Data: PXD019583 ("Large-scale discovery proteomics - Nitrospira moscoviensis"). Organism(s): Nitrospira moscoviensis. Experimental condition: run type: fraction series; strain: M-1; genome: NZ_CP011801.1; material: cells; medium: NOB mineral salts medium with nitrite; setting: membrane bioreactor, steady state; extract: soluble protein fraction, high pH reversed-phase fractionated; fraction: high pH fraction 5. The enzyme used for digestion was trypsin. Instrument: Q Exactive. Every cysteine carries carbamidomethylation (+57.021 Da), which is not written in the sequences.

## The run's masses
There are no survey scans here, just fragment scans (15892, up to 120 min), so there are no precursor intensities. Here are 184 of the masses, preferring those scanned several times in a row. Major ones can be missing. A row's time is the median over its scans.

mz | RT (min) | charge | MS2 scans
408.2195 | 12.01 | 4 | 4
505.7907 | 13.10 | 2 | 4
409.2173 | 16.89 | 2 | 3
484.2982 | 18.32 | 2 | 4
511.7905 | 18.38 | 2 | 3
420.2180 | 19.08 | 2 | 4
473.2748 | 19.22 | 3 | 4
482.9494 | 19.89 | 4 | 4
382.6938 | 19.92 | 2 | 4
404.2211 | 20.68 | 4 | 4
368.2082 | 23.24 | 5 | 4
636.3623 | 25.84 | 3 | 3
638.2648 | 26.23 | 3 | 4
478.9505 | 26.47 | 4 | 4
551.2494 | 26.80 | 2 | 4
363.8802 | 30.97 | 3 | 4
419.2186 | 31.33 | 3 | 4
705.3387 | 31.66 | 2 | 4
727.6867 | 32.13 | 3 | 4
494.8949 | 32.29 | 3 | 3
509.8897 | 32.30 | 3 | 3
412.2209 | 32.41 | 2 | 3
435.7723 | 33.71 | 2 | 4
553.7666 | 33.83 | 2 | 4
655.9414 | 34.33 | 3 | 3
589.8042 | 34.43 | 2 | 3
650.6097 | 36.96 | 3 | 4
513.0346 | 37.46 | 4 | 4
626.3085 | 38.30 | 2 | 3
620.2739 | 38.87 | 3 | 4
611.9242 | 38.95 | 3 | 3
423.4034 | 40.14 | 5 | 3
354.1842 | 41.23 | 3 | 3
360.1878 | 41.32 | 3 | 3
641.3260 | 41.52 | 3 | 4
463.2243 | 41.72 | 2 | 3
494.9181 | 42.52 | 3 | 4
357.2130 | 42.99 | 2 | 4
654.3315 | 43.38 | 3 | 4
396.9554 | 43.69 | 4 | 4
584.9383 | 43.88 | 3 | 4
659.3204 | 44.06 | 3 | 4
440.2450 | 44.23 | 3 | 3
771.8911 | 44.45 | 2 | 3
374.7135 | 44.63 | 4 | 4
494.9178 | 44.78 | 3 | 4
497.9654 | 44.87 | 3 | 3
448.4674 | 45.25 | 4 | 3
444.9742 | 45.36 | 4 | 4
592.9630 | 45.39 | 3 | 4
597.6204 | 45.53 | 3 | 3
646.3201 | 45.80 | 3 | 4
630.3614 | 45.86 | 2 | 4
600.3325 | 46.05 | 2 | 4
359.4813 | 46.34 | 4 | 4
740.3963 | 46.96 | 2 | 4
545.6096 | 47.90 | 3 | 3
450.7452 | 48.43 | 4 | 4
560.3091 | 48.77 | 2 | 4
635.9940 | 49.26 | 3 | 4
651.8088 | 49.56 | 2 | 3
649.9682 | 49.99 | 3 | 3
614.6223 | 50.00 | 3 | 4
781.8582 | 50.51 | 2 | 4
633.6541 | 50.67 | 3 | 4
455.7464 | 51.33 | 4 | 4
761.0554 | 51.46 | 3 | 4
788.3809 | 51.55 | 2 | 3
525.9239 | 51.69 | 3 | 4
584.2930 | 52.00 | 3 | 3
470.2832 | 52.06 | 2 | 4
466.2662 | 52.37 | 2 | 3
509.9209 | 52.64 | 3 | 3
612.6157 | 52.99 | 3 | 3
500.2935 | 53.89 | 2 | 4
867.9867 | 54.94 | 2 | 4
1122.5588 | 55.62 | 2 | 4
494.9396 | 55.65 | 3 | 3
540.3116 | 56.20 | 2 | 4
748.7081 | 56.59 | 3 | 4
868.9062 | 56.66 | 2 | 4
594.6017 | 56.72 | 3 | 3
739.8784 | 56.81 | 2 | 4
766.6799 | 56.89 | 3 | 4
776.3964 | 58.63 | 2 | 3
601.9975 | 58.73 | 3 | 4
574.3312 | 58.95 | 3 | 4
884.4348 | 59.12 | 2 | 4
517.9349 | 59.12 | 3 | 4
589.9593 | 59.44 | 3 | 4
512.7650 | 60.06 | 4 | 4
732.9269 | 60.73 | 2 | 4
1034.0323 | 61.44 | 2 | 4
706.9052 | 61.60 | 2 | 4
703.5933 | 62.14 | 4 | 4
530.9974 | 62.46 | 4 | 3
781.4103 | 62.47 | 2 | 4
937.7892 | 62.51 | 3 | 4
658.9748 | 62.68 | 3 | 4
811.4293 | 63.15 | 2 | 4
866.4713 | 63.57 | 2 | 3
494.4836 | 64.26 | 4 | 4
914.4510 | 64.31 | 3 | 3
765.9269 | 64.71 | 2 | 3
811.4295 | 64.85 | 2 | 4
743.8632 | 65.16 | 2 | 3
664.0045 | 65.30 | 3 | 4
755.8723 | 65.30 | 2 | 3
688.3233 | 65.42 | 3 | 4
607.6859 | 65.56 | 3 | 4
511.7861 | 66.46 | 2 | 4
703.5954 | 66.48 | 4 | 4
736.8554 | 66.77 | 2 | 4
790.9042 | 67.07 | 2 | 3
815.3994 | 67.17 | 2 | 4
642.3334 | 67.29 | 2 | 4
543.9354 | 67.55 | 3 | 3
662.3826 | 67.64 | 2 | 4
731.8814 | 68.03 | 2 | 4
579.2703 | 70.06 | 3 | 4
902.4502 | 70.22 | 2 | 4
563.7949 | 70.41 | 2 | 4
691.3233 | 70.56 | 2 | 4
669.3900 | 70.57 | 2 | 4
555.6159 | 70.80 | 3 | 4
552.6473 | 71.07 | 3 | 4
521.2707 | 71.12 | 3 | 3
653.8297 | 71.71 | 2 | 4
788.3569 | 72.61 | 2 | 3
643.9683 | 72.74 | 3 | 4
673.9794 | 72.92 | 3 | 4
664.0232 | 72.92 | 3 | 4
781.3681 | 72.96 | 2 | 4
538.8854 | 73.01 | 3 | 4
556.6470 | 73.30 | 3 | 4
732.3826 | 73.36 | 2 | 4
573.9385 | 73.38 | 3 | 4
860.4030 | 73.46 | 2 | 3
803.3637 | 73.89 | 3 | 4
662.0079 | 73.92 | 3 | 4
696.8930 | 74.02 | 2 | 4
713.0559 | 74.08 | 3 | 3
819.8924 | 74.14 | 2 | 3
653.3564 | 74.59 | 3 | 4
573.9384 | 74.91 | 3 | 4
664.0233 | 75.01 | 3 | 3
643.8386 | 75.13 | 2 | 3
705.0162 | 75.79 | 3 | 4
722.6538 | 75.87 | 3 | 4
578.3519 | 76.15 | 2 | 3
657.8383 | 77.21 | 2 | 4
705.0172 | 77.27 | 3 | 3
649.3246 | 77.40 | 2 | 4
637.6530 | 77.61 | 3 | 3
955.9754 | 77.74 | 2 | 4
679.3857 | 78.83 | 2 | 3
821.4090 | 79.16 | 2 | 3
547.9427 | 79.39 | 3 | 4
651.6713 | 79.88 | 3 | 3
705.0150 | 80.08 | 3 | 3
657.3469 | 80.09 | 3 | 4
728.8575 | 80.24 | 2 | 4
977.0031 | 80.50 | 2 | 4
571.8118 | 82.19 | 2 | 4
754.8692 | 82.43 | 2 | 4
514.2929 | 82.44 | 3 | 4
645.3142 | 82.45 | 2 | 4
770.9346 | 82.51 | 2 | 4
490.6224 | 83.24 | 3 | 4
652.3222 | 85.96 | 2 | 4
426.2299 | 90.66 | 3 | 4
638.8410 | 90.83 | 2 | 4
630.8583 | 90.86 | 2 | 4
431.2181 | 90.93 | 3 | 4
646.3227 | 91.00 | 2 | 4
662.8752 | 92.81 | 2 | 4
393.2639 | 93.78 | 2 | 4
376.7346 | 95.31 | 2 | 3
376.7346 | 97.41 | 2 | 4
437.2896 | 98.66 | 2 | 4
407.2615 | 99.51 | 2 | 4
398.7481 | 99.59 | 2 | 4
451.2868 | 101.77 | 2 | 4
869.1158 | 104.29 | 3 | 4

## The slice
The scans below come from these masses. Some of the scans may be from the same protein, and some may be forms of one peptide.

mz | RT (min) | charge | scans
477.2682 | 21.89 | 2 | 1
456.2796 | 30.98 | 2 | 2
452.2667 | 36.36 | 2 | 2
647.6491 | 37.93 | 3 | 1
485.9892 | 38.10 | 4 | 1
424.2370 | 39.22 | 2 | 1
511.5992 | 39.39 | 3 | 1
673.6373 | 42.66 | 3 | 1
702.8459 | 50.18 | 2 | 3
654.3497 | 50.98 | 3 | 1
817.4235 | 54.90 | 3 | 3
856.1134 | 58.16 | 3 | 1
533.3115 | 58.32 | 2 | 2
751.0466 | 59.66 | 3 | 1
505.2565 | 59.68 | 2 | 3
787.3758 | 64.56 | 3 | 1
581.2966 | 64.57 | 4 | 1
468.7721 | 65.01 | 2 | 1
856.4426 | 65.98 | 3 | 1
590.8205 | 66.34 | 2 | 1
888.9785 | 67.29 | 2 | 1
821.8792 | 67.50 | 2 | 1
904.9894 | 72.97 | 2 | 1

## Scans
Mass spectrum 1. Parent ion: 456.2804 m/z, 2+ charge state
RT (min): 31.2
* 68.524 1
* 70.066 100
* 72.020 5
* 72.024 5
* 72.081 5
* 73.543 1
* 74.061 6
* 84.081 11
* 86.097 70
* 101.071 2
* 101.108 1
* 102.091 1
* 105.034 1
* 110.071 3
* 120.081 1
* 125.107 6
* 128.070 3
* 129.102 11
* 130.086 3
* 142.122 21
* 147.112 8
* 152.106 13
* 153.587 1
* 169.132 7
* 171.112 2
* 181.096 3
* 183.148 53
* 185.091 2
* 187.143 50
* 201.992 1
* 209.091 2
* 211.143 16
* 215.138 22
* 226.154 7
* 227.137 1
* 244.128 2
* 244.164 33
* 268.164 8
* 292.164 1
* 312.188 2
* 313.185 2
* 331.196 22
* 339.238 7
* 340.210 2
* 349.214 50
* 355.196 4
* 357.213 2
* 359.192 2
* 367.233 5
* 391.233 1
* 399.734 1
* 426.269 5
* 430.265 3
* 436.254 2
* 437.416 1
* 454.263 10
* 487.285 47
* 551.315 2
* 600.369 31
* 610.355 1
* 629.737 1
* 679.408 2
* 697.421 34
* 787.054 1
Proposed sequence: LTPLGVSPK
Confidence in the match: 99%
Identified fragments:
imm. P: 70.066
imm. V: 72.081
imm. T: 74.061
imm. K-NH3: 84.081
imm. L/I: 86.097
imm. K: 101.108
y1-H2O: 129.102
y1-NH3: 130.086
y1: 147.112
LG internal: 171.112
PL-CO internal: 183.148
SP internal: 185.091
a2: 187.143
PL internal: 211.143
b2: 215.138
y2-H2O: 226.154
y2-NH3: 227.137
GVS internal: 244.128
y2: 244.164
PLG internal: 268.164
b3: 312.188
y3-H2O: 313.185
y3: 331.196
y7-H2O^2+: 340.210
y7^2+: 349.214
LGVS internal: 357.213
PLGV internal: 367.233
y8^2+: 399.734
y4: 430.265
PLGVS internal: 454.263
y5: 487.285
PLGVSP internal: 551.315
y6: 600.369
y7-H2O: 679.408
y7: 697.421

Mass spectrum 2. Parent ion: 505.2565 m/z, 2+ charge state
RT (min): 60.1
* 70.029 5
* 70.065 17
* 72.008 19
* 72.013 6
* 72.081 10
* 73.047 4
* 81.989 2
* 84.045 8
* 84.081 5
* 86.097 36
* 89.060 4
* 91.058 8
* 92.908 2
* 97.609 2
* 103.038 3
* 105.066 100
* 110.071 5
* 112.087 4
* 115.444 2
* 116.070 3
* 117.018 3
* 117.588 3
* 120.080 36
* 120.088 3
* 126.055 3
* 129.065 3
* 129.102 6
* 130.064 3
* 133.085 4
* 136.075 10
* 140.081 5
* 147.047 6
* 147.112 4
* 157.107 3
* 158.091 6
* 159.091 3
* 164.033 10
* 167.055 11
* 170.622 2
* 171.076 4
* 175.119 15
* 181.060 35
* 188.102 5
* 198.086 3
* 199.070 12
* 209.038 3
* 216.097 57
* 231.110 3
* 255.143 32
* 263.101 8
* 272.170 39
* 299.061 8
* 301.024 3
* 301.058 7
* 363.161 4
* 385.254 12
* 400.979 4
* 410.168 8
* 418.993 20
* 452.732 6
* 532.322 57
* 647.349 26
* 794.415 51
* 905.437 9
Proposed sequence: SQFDFIPR
Confidence in the match: 99%
Identified fragments:
imm. P: 70.065
imm. Q-NH3: 84.045
imm. L/I: 86.097
imm. R-NH3: 112.087
imm. F: 120.080
y1-H2O: 157.107
y1-NH3: 158.091
y1: 175.119
a2: 188.102
b2-H2O: 198.086
b2-NH3: 199.070
b2: 216.097
y2-NH3: 255.143
FD internal: 263.101
y2: 272.170
b3: 363.161
y3: 385.254
FDF internal: 410.168
y7-H2O^2+: 452.732
y4: 532.322
y5: 647.349
y6: 794.415

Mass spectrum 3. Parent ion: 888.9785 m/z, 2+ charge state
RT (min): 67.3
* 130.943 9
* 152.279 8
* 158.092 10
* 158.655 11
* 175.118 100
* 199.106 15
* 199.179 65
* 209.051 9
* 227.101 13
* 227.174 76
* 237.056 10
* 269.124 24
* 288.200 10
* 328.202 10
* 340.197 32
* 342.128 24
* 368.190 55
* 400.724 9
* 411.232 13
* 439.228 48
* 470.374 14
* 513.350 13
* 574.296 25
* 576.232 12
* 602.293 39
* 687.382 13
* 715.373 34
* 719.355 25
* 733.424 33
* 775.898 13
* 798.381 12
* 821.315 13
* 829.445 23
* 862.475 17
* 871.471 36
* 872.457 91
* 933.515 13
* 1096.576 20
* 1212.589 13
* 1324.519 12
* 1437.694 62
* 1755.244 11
Proposed sequence: ILLPEDYAEGYPLRK
Confidence in the match: 99%
Identified fragments:
a2: 199.179
b2: 227.174
PED internal: 342.128
y4: 513.350
PEDYA internal: 576.232
y12^2+: 719.355
y6: 733.424
y13^2+: 775.898
y7: 862.475
y8: 933.515
y9: 1096.576
y12: 1437.694

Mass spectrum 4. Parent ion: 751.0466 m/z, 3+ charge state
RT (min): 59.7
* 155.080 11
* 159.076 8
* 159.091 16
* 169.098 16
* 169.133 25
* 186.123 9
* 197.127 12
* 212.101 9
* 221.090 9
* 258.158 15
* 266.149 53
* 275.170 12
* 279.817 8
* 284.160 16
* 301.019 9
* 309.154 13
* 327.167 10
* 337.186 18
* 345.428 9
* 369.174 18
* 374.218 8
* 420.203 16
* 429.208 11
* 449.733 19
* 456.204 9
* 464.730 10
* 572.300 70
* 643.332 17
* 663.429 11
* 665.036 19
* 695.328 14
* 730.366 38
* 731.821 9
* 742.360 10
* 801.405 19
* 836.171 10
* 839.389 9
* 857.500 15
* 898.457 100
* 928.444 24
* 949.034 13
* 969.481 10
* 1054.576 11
Proposed sequence: WVDAGAVSAAPVSAAPASAPAEAGK
Confidence in the match: 90%
Identified fragments:
SA internal: 159.076
imm. W: 159.091
AP internal: 169.098
PV-CO internal: 169.133
y2-H2O: 186.123
PV internal: 197.127
a2: 258.158
PVS-H2O internal: 266.149
y3: 275.170
PVS internal: 284.160
SAAP internal: 327.167
APAE internal: 369.174
y10^2+: 449.733
y6: 572.300
y7: 643.332
y8: 730.366
y9: 801.405
b9-H2O: 839.389
y10: 898.457
b10: 928.444
y11: 969.481

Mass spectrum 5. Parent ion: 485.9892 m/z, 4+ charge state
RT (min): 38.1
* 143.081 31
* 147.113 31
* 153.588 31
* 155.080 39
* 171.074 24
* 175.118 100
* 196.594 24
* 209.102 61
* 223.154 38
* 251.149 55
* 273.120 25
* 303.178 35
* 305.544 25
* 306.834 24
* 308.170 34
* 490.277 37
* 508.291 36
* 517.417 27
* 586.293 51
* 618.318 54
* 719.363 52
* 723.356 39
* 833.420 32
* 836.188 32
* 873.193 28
Proposed sequence: HAVISVGCSQFHSVEQR
Confidence in the match: 90%
Identified fragments:
y1: 175.118
b2: 209.102
y2: 303.178
b3: 308.170
b5-H2O: 490.277
b5: 508.291
y5: 618.318

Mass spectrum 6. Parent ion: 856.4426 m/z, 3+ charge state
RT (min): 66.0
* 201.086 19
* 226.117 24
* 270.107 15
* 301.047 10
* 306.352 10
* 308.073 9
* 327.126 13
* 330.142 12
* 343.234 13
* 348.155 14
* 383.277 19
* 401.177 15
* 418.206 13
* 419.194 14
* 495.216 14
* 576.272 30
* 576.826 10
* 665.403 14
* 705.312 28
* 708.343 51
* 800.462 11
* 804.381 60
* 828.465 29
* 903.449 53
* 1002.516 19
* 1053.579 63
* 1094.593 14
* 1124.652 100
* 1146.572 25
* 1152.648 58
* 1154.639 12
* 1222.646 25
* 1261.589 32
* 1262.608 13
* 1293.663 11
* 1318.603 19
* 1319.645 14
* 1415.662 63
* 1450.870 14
Proposed sequence: LLRPANYPAGVPGN[+0.9840]GSVVVESAGGER
Confidence in the match: 98%
Identified fragments:
PAG internal: 226.117
PGN[+0.9840] internal: 270.107
PGN[+0.9840]G internal: 327.126
b3: 383.277
y4-NH3: 401.177
y4: 418.206
y6: 576.272
b11^2+: 576.826
b6: 665.403
y7: 705.312
y15^2+: 708.343
y8: 804.381
b7: 828.465
y9: 903.449
y10: 1002.516
b10: 1053.579
a11: 1124.652
y12: 1146.572
b11: 1152.648
y13: 1261.589
y14: 1318.603
y15: 1415.662

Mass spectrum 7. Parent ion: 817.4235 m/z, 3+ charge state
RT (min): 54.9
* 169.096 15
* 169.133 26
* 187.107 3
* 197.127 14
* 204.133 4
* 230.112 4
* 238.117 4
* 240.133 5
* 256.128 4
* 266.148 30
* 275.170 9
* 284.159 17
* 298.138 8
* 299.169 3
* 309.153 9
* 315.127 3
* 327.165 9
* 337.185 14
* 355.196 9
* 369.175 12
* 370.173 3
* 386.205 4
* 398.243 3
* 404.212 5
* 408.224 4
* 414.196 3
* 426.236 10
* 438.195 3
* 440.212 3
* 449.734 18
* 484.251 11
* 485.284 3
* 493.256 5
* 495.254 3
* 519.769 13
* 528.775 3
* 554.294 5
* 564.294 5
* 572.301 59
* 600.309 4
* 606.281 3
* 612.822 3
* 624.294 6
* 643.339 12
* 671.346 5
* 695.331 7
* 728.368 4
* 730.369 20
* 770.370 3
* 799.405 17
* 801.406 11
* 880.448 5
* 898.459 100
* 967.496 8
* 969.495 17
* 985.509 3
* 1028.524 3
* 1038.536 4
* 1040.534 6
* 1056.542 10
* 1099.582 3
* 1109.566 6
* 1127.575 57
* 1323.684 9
Compared with scan 4, the neutral mass is about 199.13 Da heavier. The peaks in common include scan 4's y3, y6, y7, y8, y9, y10 and y11. Shifted by that mass: scan 4's b10 to 1127.575 (b12 here).
Proposed sequence: KAWVDAGAVSAAPVSAAPASAPAEAGK
Confidence in the match: 90%
Also possible: KAWVDAGAVSAAPSVAAPASAPAEAGK (10%)
Identified fragments for the first candidate:
AP internal: 169.096
PV-CO internal: 169.133
y2-NH3: 187.107
PV internal: 197.127
y2: 204.133
SAA internal: 230.112
PAS-H2O internal: 238.117
AAP internal: 240.133
PAS internal: 256.128
PVS-H2O internal: 266.148
y3: 275.170
PVS internal: 284.159
PAE internal: 298.138
AGAV internal: 299.169
DAGA internal: 315.127
SAAP internal: 327.165
APVS internal: 355.196
APAE internal: 369.175
y4-H2O: 386.205
y4: 404.212
PVSAA internal: 426.236
b10-H2O^2+: 484.251
b4: 485.284
b10^2+: 493.256
PASAPA internal: 495.254
b11-H2O^2+: 519.769
b11^2+: 528.775
y6-H2O: 554.294
b12^2+: 564.294
y6: 572.301
b5: 600.309
b13^2+: 612.822
y7: 643.339
b6: 671.346
b7: 728.368
y8: 730.369
b8: 799.405
y9: 801.406
y10-H2O: 880.448
y10: 898.459
b10-H2O: 967.496
y11: 969.495
b10: 985.509
b11-H2O: 1038.536
y12: 1040.534
b11: 1056.542
a12: 1099.582
b12-H2O: 1109.566
b12: 1127.575

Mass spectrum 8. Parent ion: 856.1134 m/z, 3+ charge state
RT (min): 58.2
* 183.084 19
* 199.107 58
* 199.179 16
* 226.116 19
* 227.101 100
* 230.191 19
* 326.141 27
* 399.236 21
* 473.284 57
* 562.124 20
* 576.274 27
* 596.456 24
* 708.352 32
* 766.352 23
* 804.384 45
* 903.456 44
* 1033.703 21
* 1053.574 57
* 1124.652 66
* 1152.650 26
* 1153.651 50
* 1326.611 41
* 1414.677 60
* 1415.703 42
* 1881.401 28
Relative to scan 6, this peptide measures about 0.99 Da lighter. The peaks in common include that scan's b10, b11, y6, y8 and y9. Shifted by that mass: scan 6's y15 to 1414.677.
Proposed sequence: LLRPANYPAGVPGNGSVVVESAGGER
Confidence in the match: 60%
Identified fragments:
a2: 199.179
y6: 576.274
y8: 804.384
y9: 903.456
b10: 1053.574
a11: 1124.652
b11: 1152.650
y15: 1414.677

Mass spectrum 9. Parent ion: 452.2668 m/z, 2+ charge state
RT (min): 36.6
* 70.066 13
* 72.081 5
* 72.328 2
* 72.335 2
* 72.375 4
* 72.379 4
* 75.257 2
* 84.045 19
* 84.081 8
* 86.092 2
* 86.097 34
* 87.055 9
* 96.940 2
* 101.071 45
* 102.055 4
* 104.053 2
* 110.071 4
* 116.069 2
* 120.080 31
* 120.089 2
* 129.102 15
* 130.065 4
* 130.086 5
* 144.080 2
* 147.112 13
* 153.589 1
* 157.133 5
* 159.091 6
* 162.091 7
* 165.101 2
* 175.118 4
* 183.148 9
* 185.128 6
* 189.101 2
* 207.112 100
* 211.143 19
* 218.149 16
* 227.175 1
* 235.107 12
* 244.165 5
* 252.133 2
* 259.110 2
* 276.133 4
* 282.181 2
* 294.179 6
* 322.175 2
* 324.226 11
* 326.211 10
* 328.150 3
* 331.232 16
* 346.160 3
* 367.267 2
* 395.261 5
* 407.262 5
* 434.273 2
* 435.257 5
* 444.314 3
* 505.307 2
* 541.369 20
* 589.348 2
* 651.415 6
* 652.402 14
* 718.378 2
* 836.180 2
Proposed sequence: SFQPILAK
Confidence in the match: 99%
Identified fragments:
imm. P: 70.066
imm. Q-NH3: 84.045
imm. K-NH3: 84.081
imm. L/I: 86.097
imm. Q: 101.071
imm. F: 120.080
y1-H2O: 129.102
y1-NH3: 130.086
y1: 147.112
LA-CO internal: 157.133
PI-CO internal: 183.148
LA internal: 185.128
a2: 207.112
PI internal: 211.143
y2: 218.149
IL internal: 227.175
b2: 235.107
FQ internal: 276.133
PIL internal: 324.226
y3: 331.232
PILA internal: 395.261
y4: 444.314
y5: 541.369
y6-NH3: 652.402

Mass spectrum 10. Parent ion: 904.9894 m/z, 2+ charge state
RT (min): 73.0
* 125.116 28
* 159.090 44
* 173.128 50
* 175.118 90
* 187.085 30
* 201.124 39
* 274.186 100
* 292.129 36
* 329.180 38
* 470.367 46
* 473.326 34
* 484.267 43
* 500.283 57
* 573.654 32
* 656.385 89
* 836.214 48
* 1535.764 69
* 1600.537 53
Proposed sequence: SISQLLAEVPDRPEVR
Confidence in the match: 90%
Identified fragments:
a2: 173.128
y1: 175.118
b2: 201.124
y2: 274.186
ISQ internal: 329.180
y8^2+: 484.267
y4: 500.283
y5: 656.385

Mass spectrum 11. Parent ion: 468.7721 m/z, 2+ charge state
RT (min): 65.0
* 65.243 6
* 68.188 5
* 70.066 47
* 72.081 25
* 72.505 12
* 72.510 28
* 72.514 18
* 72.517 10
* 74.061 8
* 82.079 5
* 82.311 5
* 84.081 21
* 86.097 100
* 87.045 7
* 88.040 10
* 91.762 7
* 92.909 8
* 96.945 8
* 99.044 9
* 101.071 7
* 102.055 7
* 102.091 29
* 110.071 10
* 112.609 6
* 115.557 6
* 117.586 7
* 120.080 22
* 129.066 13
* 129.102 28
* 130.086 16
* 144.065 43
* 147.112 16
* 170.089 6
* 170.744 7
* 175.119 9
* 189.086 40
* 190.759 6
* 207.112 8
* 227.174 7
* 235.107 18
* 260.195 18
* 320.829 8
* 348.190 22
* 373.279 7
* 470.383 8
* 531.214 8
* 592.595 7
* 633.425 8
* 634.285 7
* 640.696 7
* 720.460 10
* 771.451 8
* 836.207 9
Proposed sequence: DTSFLILK
Confidence in the match: 99%
Identified fragments:
imm. T: 74.061
imm. K-NH3: 84.081
imm. L/I: 86.097
a1: 88.040
imm. F: 120.080
y1-H2O: 129.102
y1-NH3: 130.086
y1: 147.112
a2: 189.086
y2: 260.195
SFL internal: 348.190
y3: 373.279
y5: 633.425
y6: 720.460

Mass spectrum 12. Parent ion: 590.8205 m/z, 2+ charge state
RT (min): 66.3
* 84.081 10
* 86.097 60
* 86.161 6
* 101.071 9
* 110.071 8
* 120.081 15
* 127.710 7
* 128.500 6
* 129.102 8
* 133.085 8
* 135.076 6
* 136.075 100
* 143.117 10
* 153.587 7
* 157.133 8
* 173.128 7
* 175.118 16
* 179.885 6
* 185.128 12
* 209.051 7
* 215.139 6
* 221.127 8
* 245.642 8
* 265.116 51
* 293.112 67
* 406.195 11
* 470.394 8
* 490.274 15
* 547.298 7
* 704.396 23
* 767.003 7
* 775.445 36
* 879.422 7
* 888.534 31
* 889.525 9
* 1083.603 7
Proposed sequence: YELAITPAFR
Confidence in the match: 99%
Identified fragments:
imm. L/I: 86.097
imm. F: 120.081
imm. Y: 136.075
LA-CO internal: 157.133
y1: 175.118
LA internal: 185.128
IT internal: 215.139
a2: 265.116
b2: 293.112
b3: 406.195
y4: 490.274
y7: 775.445
y8: 888.534

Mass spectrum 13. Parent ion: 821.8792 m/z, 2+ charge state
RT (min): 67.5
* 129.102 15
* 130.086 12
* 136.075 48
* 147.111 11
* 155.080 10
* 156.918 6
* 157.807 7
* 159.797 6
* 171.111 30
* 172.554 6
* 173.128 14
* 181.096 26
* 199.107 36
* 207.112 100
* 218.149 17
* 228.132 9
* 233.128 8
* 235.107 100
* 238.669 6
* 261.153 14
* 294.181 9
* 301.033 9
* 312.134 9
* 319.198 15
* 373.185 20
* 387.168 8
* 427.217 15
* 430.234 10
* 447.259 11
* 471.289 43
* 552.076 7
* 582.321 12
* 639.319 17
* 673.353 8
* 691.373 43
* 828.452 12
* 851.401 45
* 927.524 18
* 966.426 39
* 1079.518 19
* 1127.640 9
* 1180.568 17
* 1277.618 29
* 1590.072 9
Proposed sequence: AYMPTIDCPFQTAK
Confidence in the match: 99%
Identified fragments:
y1-H2O: 129.102
y1-NH3: 130.086
imm. Y: 136.075
y1: 147.111
PT-CO internal: 171.111
PT-H2O internal: 181.096
PT internal: 199.107
a2: 207.112
y2: 218.149
b2: 235.107
y3: 319.198
PFQ internal: 373.185
PTID internal: 427.217
y4-NH3: 430.234
y4: 447.259
y11^2+: 639.319
y6: 691.373
y7: 851.401
y8: 966.426
y9: 1079.518
y10: 1180.568
y11: 1277.618

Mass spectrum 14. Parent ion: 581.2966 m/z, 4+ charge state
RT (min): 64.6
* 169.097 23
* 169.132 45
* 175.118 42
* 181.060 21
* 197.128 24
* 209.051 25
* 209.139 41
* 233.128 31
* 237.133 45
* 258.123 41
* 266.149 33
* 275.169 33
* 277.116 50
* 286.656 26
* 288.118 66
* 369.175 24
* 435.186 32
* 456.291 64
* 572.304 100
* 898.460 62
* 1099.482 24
Against scan 4, the neutral mass is about 71.04 Da heavier. Recurring here: that scan's y3, y6 and y10.
Proposed sequence: AWVDAGAVSAAPVSAAPASAPAEAGK
Confidence in the match: 60%
Identified fragments:
b2: 258.123
y3: 275.169
y6^2+: 286.656
APAE internal: 369.175
y6: 572.304
y10: 898.460

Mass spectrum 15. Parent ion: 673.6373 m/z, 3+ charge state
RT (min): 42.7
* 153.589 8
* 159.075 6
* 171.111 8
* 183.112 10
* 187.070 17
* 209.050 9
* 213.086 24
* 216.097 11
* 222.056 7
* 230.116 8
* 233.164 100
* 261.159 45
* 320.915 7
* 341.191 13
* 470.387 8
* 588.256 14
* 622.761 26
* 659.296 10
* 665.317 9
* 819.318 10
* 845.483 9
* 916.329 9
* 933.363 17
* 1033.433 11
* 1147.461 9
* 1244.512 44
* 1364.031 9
Proposed sequence: LFIGETNPDVNCASCHGK
Confidence in the match: 90%
Identified fragments:
AS internal: 159.075
IG internal: 171.111
GE internal: 187.070
PD internal: 213.086
TN internal: 216.097
a2: 233.164
b2: 261.159
y3: 341.191
y5: 588.256
y11^2+: 622.761
y6: 659.296
y7: 819.318
y8-NH3: 916.329
y8: 933.363
y10: 1147.461
y11: 1244.512

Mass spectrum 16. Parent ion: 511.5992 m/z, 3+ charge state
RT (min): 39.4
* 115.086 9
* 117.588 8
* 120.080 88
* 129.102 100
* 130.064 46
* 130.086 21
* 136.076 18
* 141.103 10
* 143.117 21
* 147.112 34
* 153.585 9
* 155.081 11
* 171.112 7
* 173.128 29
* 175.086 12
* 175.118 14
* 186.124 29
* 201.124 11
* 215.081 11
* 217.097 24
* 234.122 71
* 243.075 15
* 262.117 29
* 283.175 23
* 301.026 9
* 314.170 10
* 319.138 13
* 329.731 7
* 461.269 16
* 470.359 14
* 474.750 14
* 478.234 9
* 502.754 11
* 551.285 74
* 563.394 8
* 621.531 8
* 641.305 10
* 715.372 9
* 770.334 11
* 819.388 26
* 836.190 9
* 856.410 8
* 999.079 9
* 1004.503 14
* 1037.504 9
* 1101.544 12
Proposed sequence: NFGLPGKGWDEGKK
Confidence in the match: 99%
Identified fragments:
imm. F: 120.080
y1-H2O: 129.102
y1-NH3: 130.086
GL-CO internal: 143.117
y1: 147.112
PG internal: 155.081
GL internal: 171.112
GK internal: 186.124
a2: 234.122
b2: 262.117
PGK internal: 283.175
b3: 319.138
y4: 461.269
y9^2+: 502.754
y10^2+: 551.285
y7: 819.388
y9: 1004.503
y10: 1101.544

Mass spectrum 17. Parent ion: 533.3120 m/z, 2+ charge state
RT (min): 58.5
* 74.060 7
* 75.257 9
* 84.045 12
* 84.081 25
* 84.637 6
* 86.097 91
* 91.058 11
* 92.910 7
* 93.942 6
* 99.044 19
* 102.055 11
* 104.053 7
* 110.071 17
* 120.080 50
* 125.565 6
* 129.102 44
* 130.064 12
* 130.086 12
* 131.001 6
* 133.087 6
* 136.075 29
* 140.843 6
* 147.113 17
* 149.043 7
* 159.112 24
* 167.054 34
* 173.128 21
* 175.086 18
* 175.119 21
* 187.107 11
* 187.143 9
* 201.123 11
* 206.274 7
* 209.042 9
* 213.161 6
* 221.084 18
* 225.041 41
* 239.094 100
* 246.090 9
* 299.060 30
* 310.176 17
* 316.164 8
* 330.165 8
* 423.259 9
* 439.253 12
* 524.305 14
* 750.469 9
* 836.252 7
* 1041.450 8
Proposed sequence: VSELLTLYK
Confidence in the match: 99%
Identified fragments:
imm. T: 74.060
imm. E-H2O: 84.045
imm. K-NH3: 84.081
imm. L/I: 86.097
imm. E: 102.055
y1-H2O: 129.102
y1-NH3: 130.086
imm. Y: 136.075
y1: 147.113
a2: 159.112
b2: 187.107
y2: 310.176
SEL internal: 330.165
y3: 423.259
y4: 524.305
y6: 750.469

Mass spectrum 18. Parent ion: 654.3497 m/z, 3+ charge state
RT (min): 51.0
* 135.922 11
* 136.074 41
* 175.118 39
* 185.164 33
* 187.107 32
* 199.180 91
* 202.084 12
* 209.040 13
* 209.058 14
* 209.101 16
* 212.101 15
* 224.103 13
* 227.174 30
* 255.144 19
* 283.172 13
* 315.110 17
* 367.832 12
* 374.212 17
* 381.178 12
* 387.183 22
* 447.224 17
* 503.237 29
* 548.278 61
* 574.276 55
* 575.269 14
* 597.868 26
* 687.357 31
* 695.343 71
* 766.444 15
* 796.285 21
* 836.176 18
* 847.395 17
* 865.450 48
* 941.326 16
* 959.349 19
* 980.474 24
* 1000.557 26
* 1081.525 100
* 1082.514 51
Proposed sequence: no peptide assigned

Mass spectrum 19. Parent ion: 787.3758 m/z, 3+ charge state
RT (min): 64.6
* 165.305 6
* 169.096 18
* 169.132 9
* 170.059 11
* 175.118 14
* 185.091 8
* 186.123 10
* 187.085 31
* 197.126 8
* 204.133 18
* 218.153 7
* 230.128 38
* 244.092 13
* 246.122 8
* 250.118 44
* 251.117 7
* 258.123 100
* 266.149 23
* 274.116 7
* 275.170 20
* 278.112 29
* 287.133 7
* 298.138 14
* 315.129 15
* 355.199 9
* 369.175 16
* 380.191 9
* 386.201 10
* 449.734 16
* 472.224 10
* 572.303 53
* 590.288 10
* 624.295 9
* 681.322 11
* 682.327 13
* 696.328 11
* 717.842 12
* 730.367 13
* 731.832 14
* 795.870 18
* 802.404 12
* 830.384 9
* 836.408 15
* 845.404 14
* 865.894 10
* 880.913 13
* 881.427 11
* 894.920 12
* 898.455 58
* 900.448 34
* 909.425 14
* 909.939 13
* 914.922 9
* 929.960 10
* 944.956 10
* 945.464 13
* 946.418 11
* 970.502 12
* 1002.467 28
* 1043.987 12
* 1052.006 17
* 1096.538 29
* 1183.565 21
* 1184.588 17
Proposed sequence: unidentified

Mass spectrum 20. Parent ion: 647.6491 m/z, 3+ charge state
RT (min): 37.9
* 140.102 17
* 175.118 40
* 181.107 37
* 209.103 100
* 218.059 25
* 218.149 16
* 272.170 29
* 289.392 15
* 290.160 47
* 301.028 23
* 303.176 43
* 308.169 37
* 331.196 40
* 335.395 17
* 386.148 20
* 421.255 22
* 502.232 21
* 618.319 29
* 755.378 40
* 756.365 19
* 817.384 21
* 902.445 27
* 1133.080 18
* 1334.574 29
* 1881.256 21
Same neutral mass as scan 5, at another charge and at about the same time. Shared peaks include that scan's b2, b3, y1, y2 and y5.
Proposed sequence: HAVISVGCSQFHSVEQR
Confidence in the match: 99%
Identified fragments:
y1: 175.118
a2: 181.107
b2: 209.103
GC internal: 218.059
b3-H2O: 290.160
y2: 303.176
b3: 308.169
b4: 421.255
y5: 618.319
y6: 755.378
y14^2+: 817.384
y7: 902.445
y11: 1334.574

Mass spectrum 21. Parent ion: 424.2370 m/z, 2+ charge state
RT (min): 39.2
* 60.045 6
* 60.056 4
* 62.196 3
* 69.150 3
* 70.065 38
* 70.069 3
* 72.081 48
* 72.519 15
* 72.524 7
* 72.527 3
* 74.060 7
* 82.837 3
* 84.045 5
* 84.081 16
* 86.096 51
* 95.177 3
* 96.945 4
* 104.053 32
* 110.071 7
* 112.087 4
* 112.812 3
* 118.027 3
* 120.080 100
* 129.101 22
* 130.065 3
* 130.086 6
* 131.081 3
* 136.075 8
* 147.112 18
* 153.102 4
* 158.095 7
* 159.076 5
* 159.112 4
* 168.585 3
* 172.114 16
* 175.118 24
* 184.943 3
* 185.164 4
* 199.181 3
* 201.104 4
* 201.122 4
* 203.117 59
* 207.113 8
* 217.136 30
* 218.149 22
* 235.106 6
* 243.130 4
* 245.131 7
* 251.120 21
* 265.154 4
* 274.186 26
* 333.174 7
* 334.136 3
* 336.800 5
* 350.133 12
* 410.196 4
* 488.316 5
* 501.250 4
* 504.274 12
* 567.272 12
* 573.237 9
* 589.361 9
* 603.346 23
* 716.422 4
Proposed sequence: MLVSLER
Confidence in the match: 50%
Identified fragments:
imm. S: 60.045
imm. V: 72.081
imm. E-H2O: 84.045
imm. L/I: 86.096
imm. M: 104.053
imm. R-NH3: 112.087
y1-NH3: 158.095
y1: 175.118
a2: 217.136
b2: 245.131
y4: 504.274
y5: 603.346
y6: 716.422

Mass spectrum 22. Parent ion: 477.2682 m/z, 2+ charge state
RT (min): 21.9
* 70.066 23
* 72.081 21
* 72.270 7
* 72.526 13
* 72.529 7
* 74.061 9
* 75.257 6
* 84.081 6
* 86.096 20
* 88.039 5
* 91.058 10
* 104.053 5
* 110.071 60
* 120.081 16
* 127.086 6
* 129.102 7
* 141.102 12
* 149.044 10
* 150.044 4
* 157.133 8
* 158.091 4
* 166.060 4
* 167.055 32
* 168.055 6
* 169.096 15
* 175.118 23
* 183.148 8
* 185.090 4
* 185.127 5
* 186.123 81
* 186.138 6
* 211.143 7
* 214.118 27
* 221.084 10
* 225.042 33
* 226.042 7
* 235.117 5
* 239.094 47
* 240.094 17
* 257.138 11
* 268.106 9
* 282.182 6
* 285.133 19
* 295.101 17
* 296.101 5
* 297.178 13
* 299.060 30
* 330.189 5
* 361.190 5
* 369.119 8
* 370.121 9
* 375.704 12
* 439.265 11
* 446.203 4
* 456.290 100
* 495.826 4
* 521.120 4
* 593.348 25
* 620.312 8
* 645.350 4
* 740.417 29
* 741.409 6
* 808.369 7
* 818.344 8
Proposed sequence: NVFHPIAR
Confidence in the match: 99%
Identified fragments:
imm. P: 70.066
imm. V: 72.081
imm. L/I: 86.096
imm. H: 110.071
imm. F: 120.081
IA-CO internal: 157.133
y1-NH3: 158.091
y1: 175.118
PI-CO internal: 183.148
IA internal: 185.127
a2: 186.123
PI internal: 211.143
b2: 214.118
HP internal: 235.117
FH-CO internal: 257.138
PIA internal: 282.182
FH internal: 285.133
y5^2+: 297.178
y4-NH3: 439.265
y4: 456.290
y5: 593.348
y6: 740.417

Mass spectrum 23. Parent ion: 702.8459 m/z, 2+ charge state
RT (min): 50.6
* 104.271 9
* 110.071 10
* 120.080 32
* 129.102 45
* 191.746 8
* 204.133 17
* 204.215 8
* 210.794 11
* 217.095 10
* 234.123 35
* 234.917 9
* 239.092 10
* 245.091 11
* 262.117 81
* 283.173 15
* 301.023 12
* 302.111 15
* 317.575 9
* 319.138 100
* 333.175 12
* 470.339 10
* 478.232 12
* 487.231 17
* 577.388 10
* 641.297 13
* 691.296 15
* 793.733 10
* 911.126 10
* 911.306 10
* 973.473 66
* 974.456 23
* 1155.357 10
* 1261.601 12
Compared with scan 16, this peptide measures about 128.10 Da lighter. Recurring here: that scan's b2 and b3. Moved by the same mass: that scan's y4 to 333.175 (y3 here), y7 to 691.296 (y6 here).
Proposed sequence: NFGLPGKGWDEGK
Confidence in the match: 99%
Identified fragments:
imm. F: 120.080
y1-H2O: 129.102
y2: 204.133
a2: 234.123
b2-NH3: 245.091
b2: 262.117
PGK internal: 283.173
b3-NH3: 302.111
b3: 319.138
y3: 333.175
y9-H2O^2+: 478.232
PGKGWD internal: 641.297
y6: 691.296
y9: 973.473

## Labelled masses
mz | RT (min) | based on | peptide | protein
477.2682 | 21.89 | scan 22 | NVFHPIAR | trpD
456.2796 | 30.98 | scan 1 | LTPLGVSPK | trpD
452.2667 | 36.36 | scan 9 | SFQPILAK | trpD
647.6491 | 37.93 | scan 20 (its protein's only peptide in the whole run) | HAVISVGCSQFHSVEQR | Putative Transcriptional regulator, Crp/Fnr family (A0A0K2GFE2) (rests on one peptide)
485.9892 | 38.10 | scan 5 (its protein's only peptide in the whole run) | HAVISVGCSQFHSVEQR | Putative Transcriptional regulator, Crp/Fnr family (A0A0K2GFE2) (rests on one peptide)
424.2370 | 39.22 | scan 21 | MLVSLER (uncertain) | Uncharacterized protein (A0A0K2GF06), if the peptide is right
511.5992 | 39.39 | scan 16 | NFGLPGKGWDEGKK | Putative Cytochrome c (A0A0K2G980)
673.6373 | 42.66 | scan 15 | LFIGETNPDVNCASCHGK | Putative Cytochrome c (A0A0K2G980)
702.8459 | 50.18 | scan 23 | NFGLPGKGWDEGK | Putative Cytochrome c (A0A0K2G980)
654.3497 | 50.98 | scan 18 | unknown | -
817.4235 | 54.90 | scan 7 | KAWVDAGAVSAAPVSAAPASAPAEAGK | Putative Cytochrome c (A0A0K2G980)
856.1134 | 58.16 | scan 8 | LLRPANYPAGVPGNGSVVVESAGGER (uncertain) | Metallophosphoesterase (A0A0K2GI66), if the peptide is right
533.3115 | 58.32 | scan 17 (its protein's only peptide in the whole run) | VSELLTLYK | exbB (rests on one peptide)
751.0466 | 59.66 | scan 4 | WVDAGAVSAAPVSAAPASAPAEAGK | Putative Cytochrome c (A0A0K2G980)
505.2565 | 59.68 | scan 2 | SQFDFIPR | nuoCD
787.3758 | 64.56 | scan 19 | unknown | -
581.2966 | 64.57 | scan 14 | AWVDAGAVSAAPVSAAPASAPAEAGK (uncertain) | Putative Cytochrome c (A0A0K2G980), if the peptide is right
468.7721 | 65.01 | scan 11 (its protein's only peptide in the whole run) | DTSFLILK | Uncharacterized protein (A0A0K2G9Z0) (rests on one peptide)
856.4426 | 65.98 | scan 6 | LLRPANYPAGVPGN[+0.9840]GSVVVESAGGER | Metallophosphoesterase (A0A0K2GI66)
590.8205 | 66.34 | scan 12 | YELAITPAFR | Uncharacterized protein (A0A0K2GF06)
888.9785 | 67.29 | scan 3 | ILLPEDYAEGYPLRK | nuoCD
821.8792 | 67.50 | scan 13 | AYMPTIDCPFQTAK | Metallophosphoesterase (A0A0K2GI66)
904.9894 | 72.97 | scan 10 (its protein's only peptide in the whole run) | SISQLLAEVPDRPEVR | folK (rests on one peptide)

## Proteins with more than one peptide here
- Scans 1, 9 and 22: 3 peptides of Anthranilate phosphoribosyltransferase (trpD, A0A0K2G7C8). These scans cover residues 2-9, 178-185 and 248-256 of its 346 residues.
- Scans 2 and 3: 2 peptides of NADH-quinone oxidoreductase, subunits C and D (nuoCD, A0A0K2G8R0). These scans cover residues 132-146 and 157-164 of its 583 residues.
- Scans 4, 7, 15, 16 and 23: 5 peptides of Putative Cytochrome c (NITMOv2_0731, A0A0K2G980). These scans cover residues 66-83 and 143-182 of its 182 residues. Scan 14 may belong here too.
- Scans 6 and 13: 2 peptides of Metallophosphoesterase (NITMOv2_4169, A0A0K2GI66). These scans cover residues 85-110 and 120-133 of its 259 residues. Scan 8 may belong here too.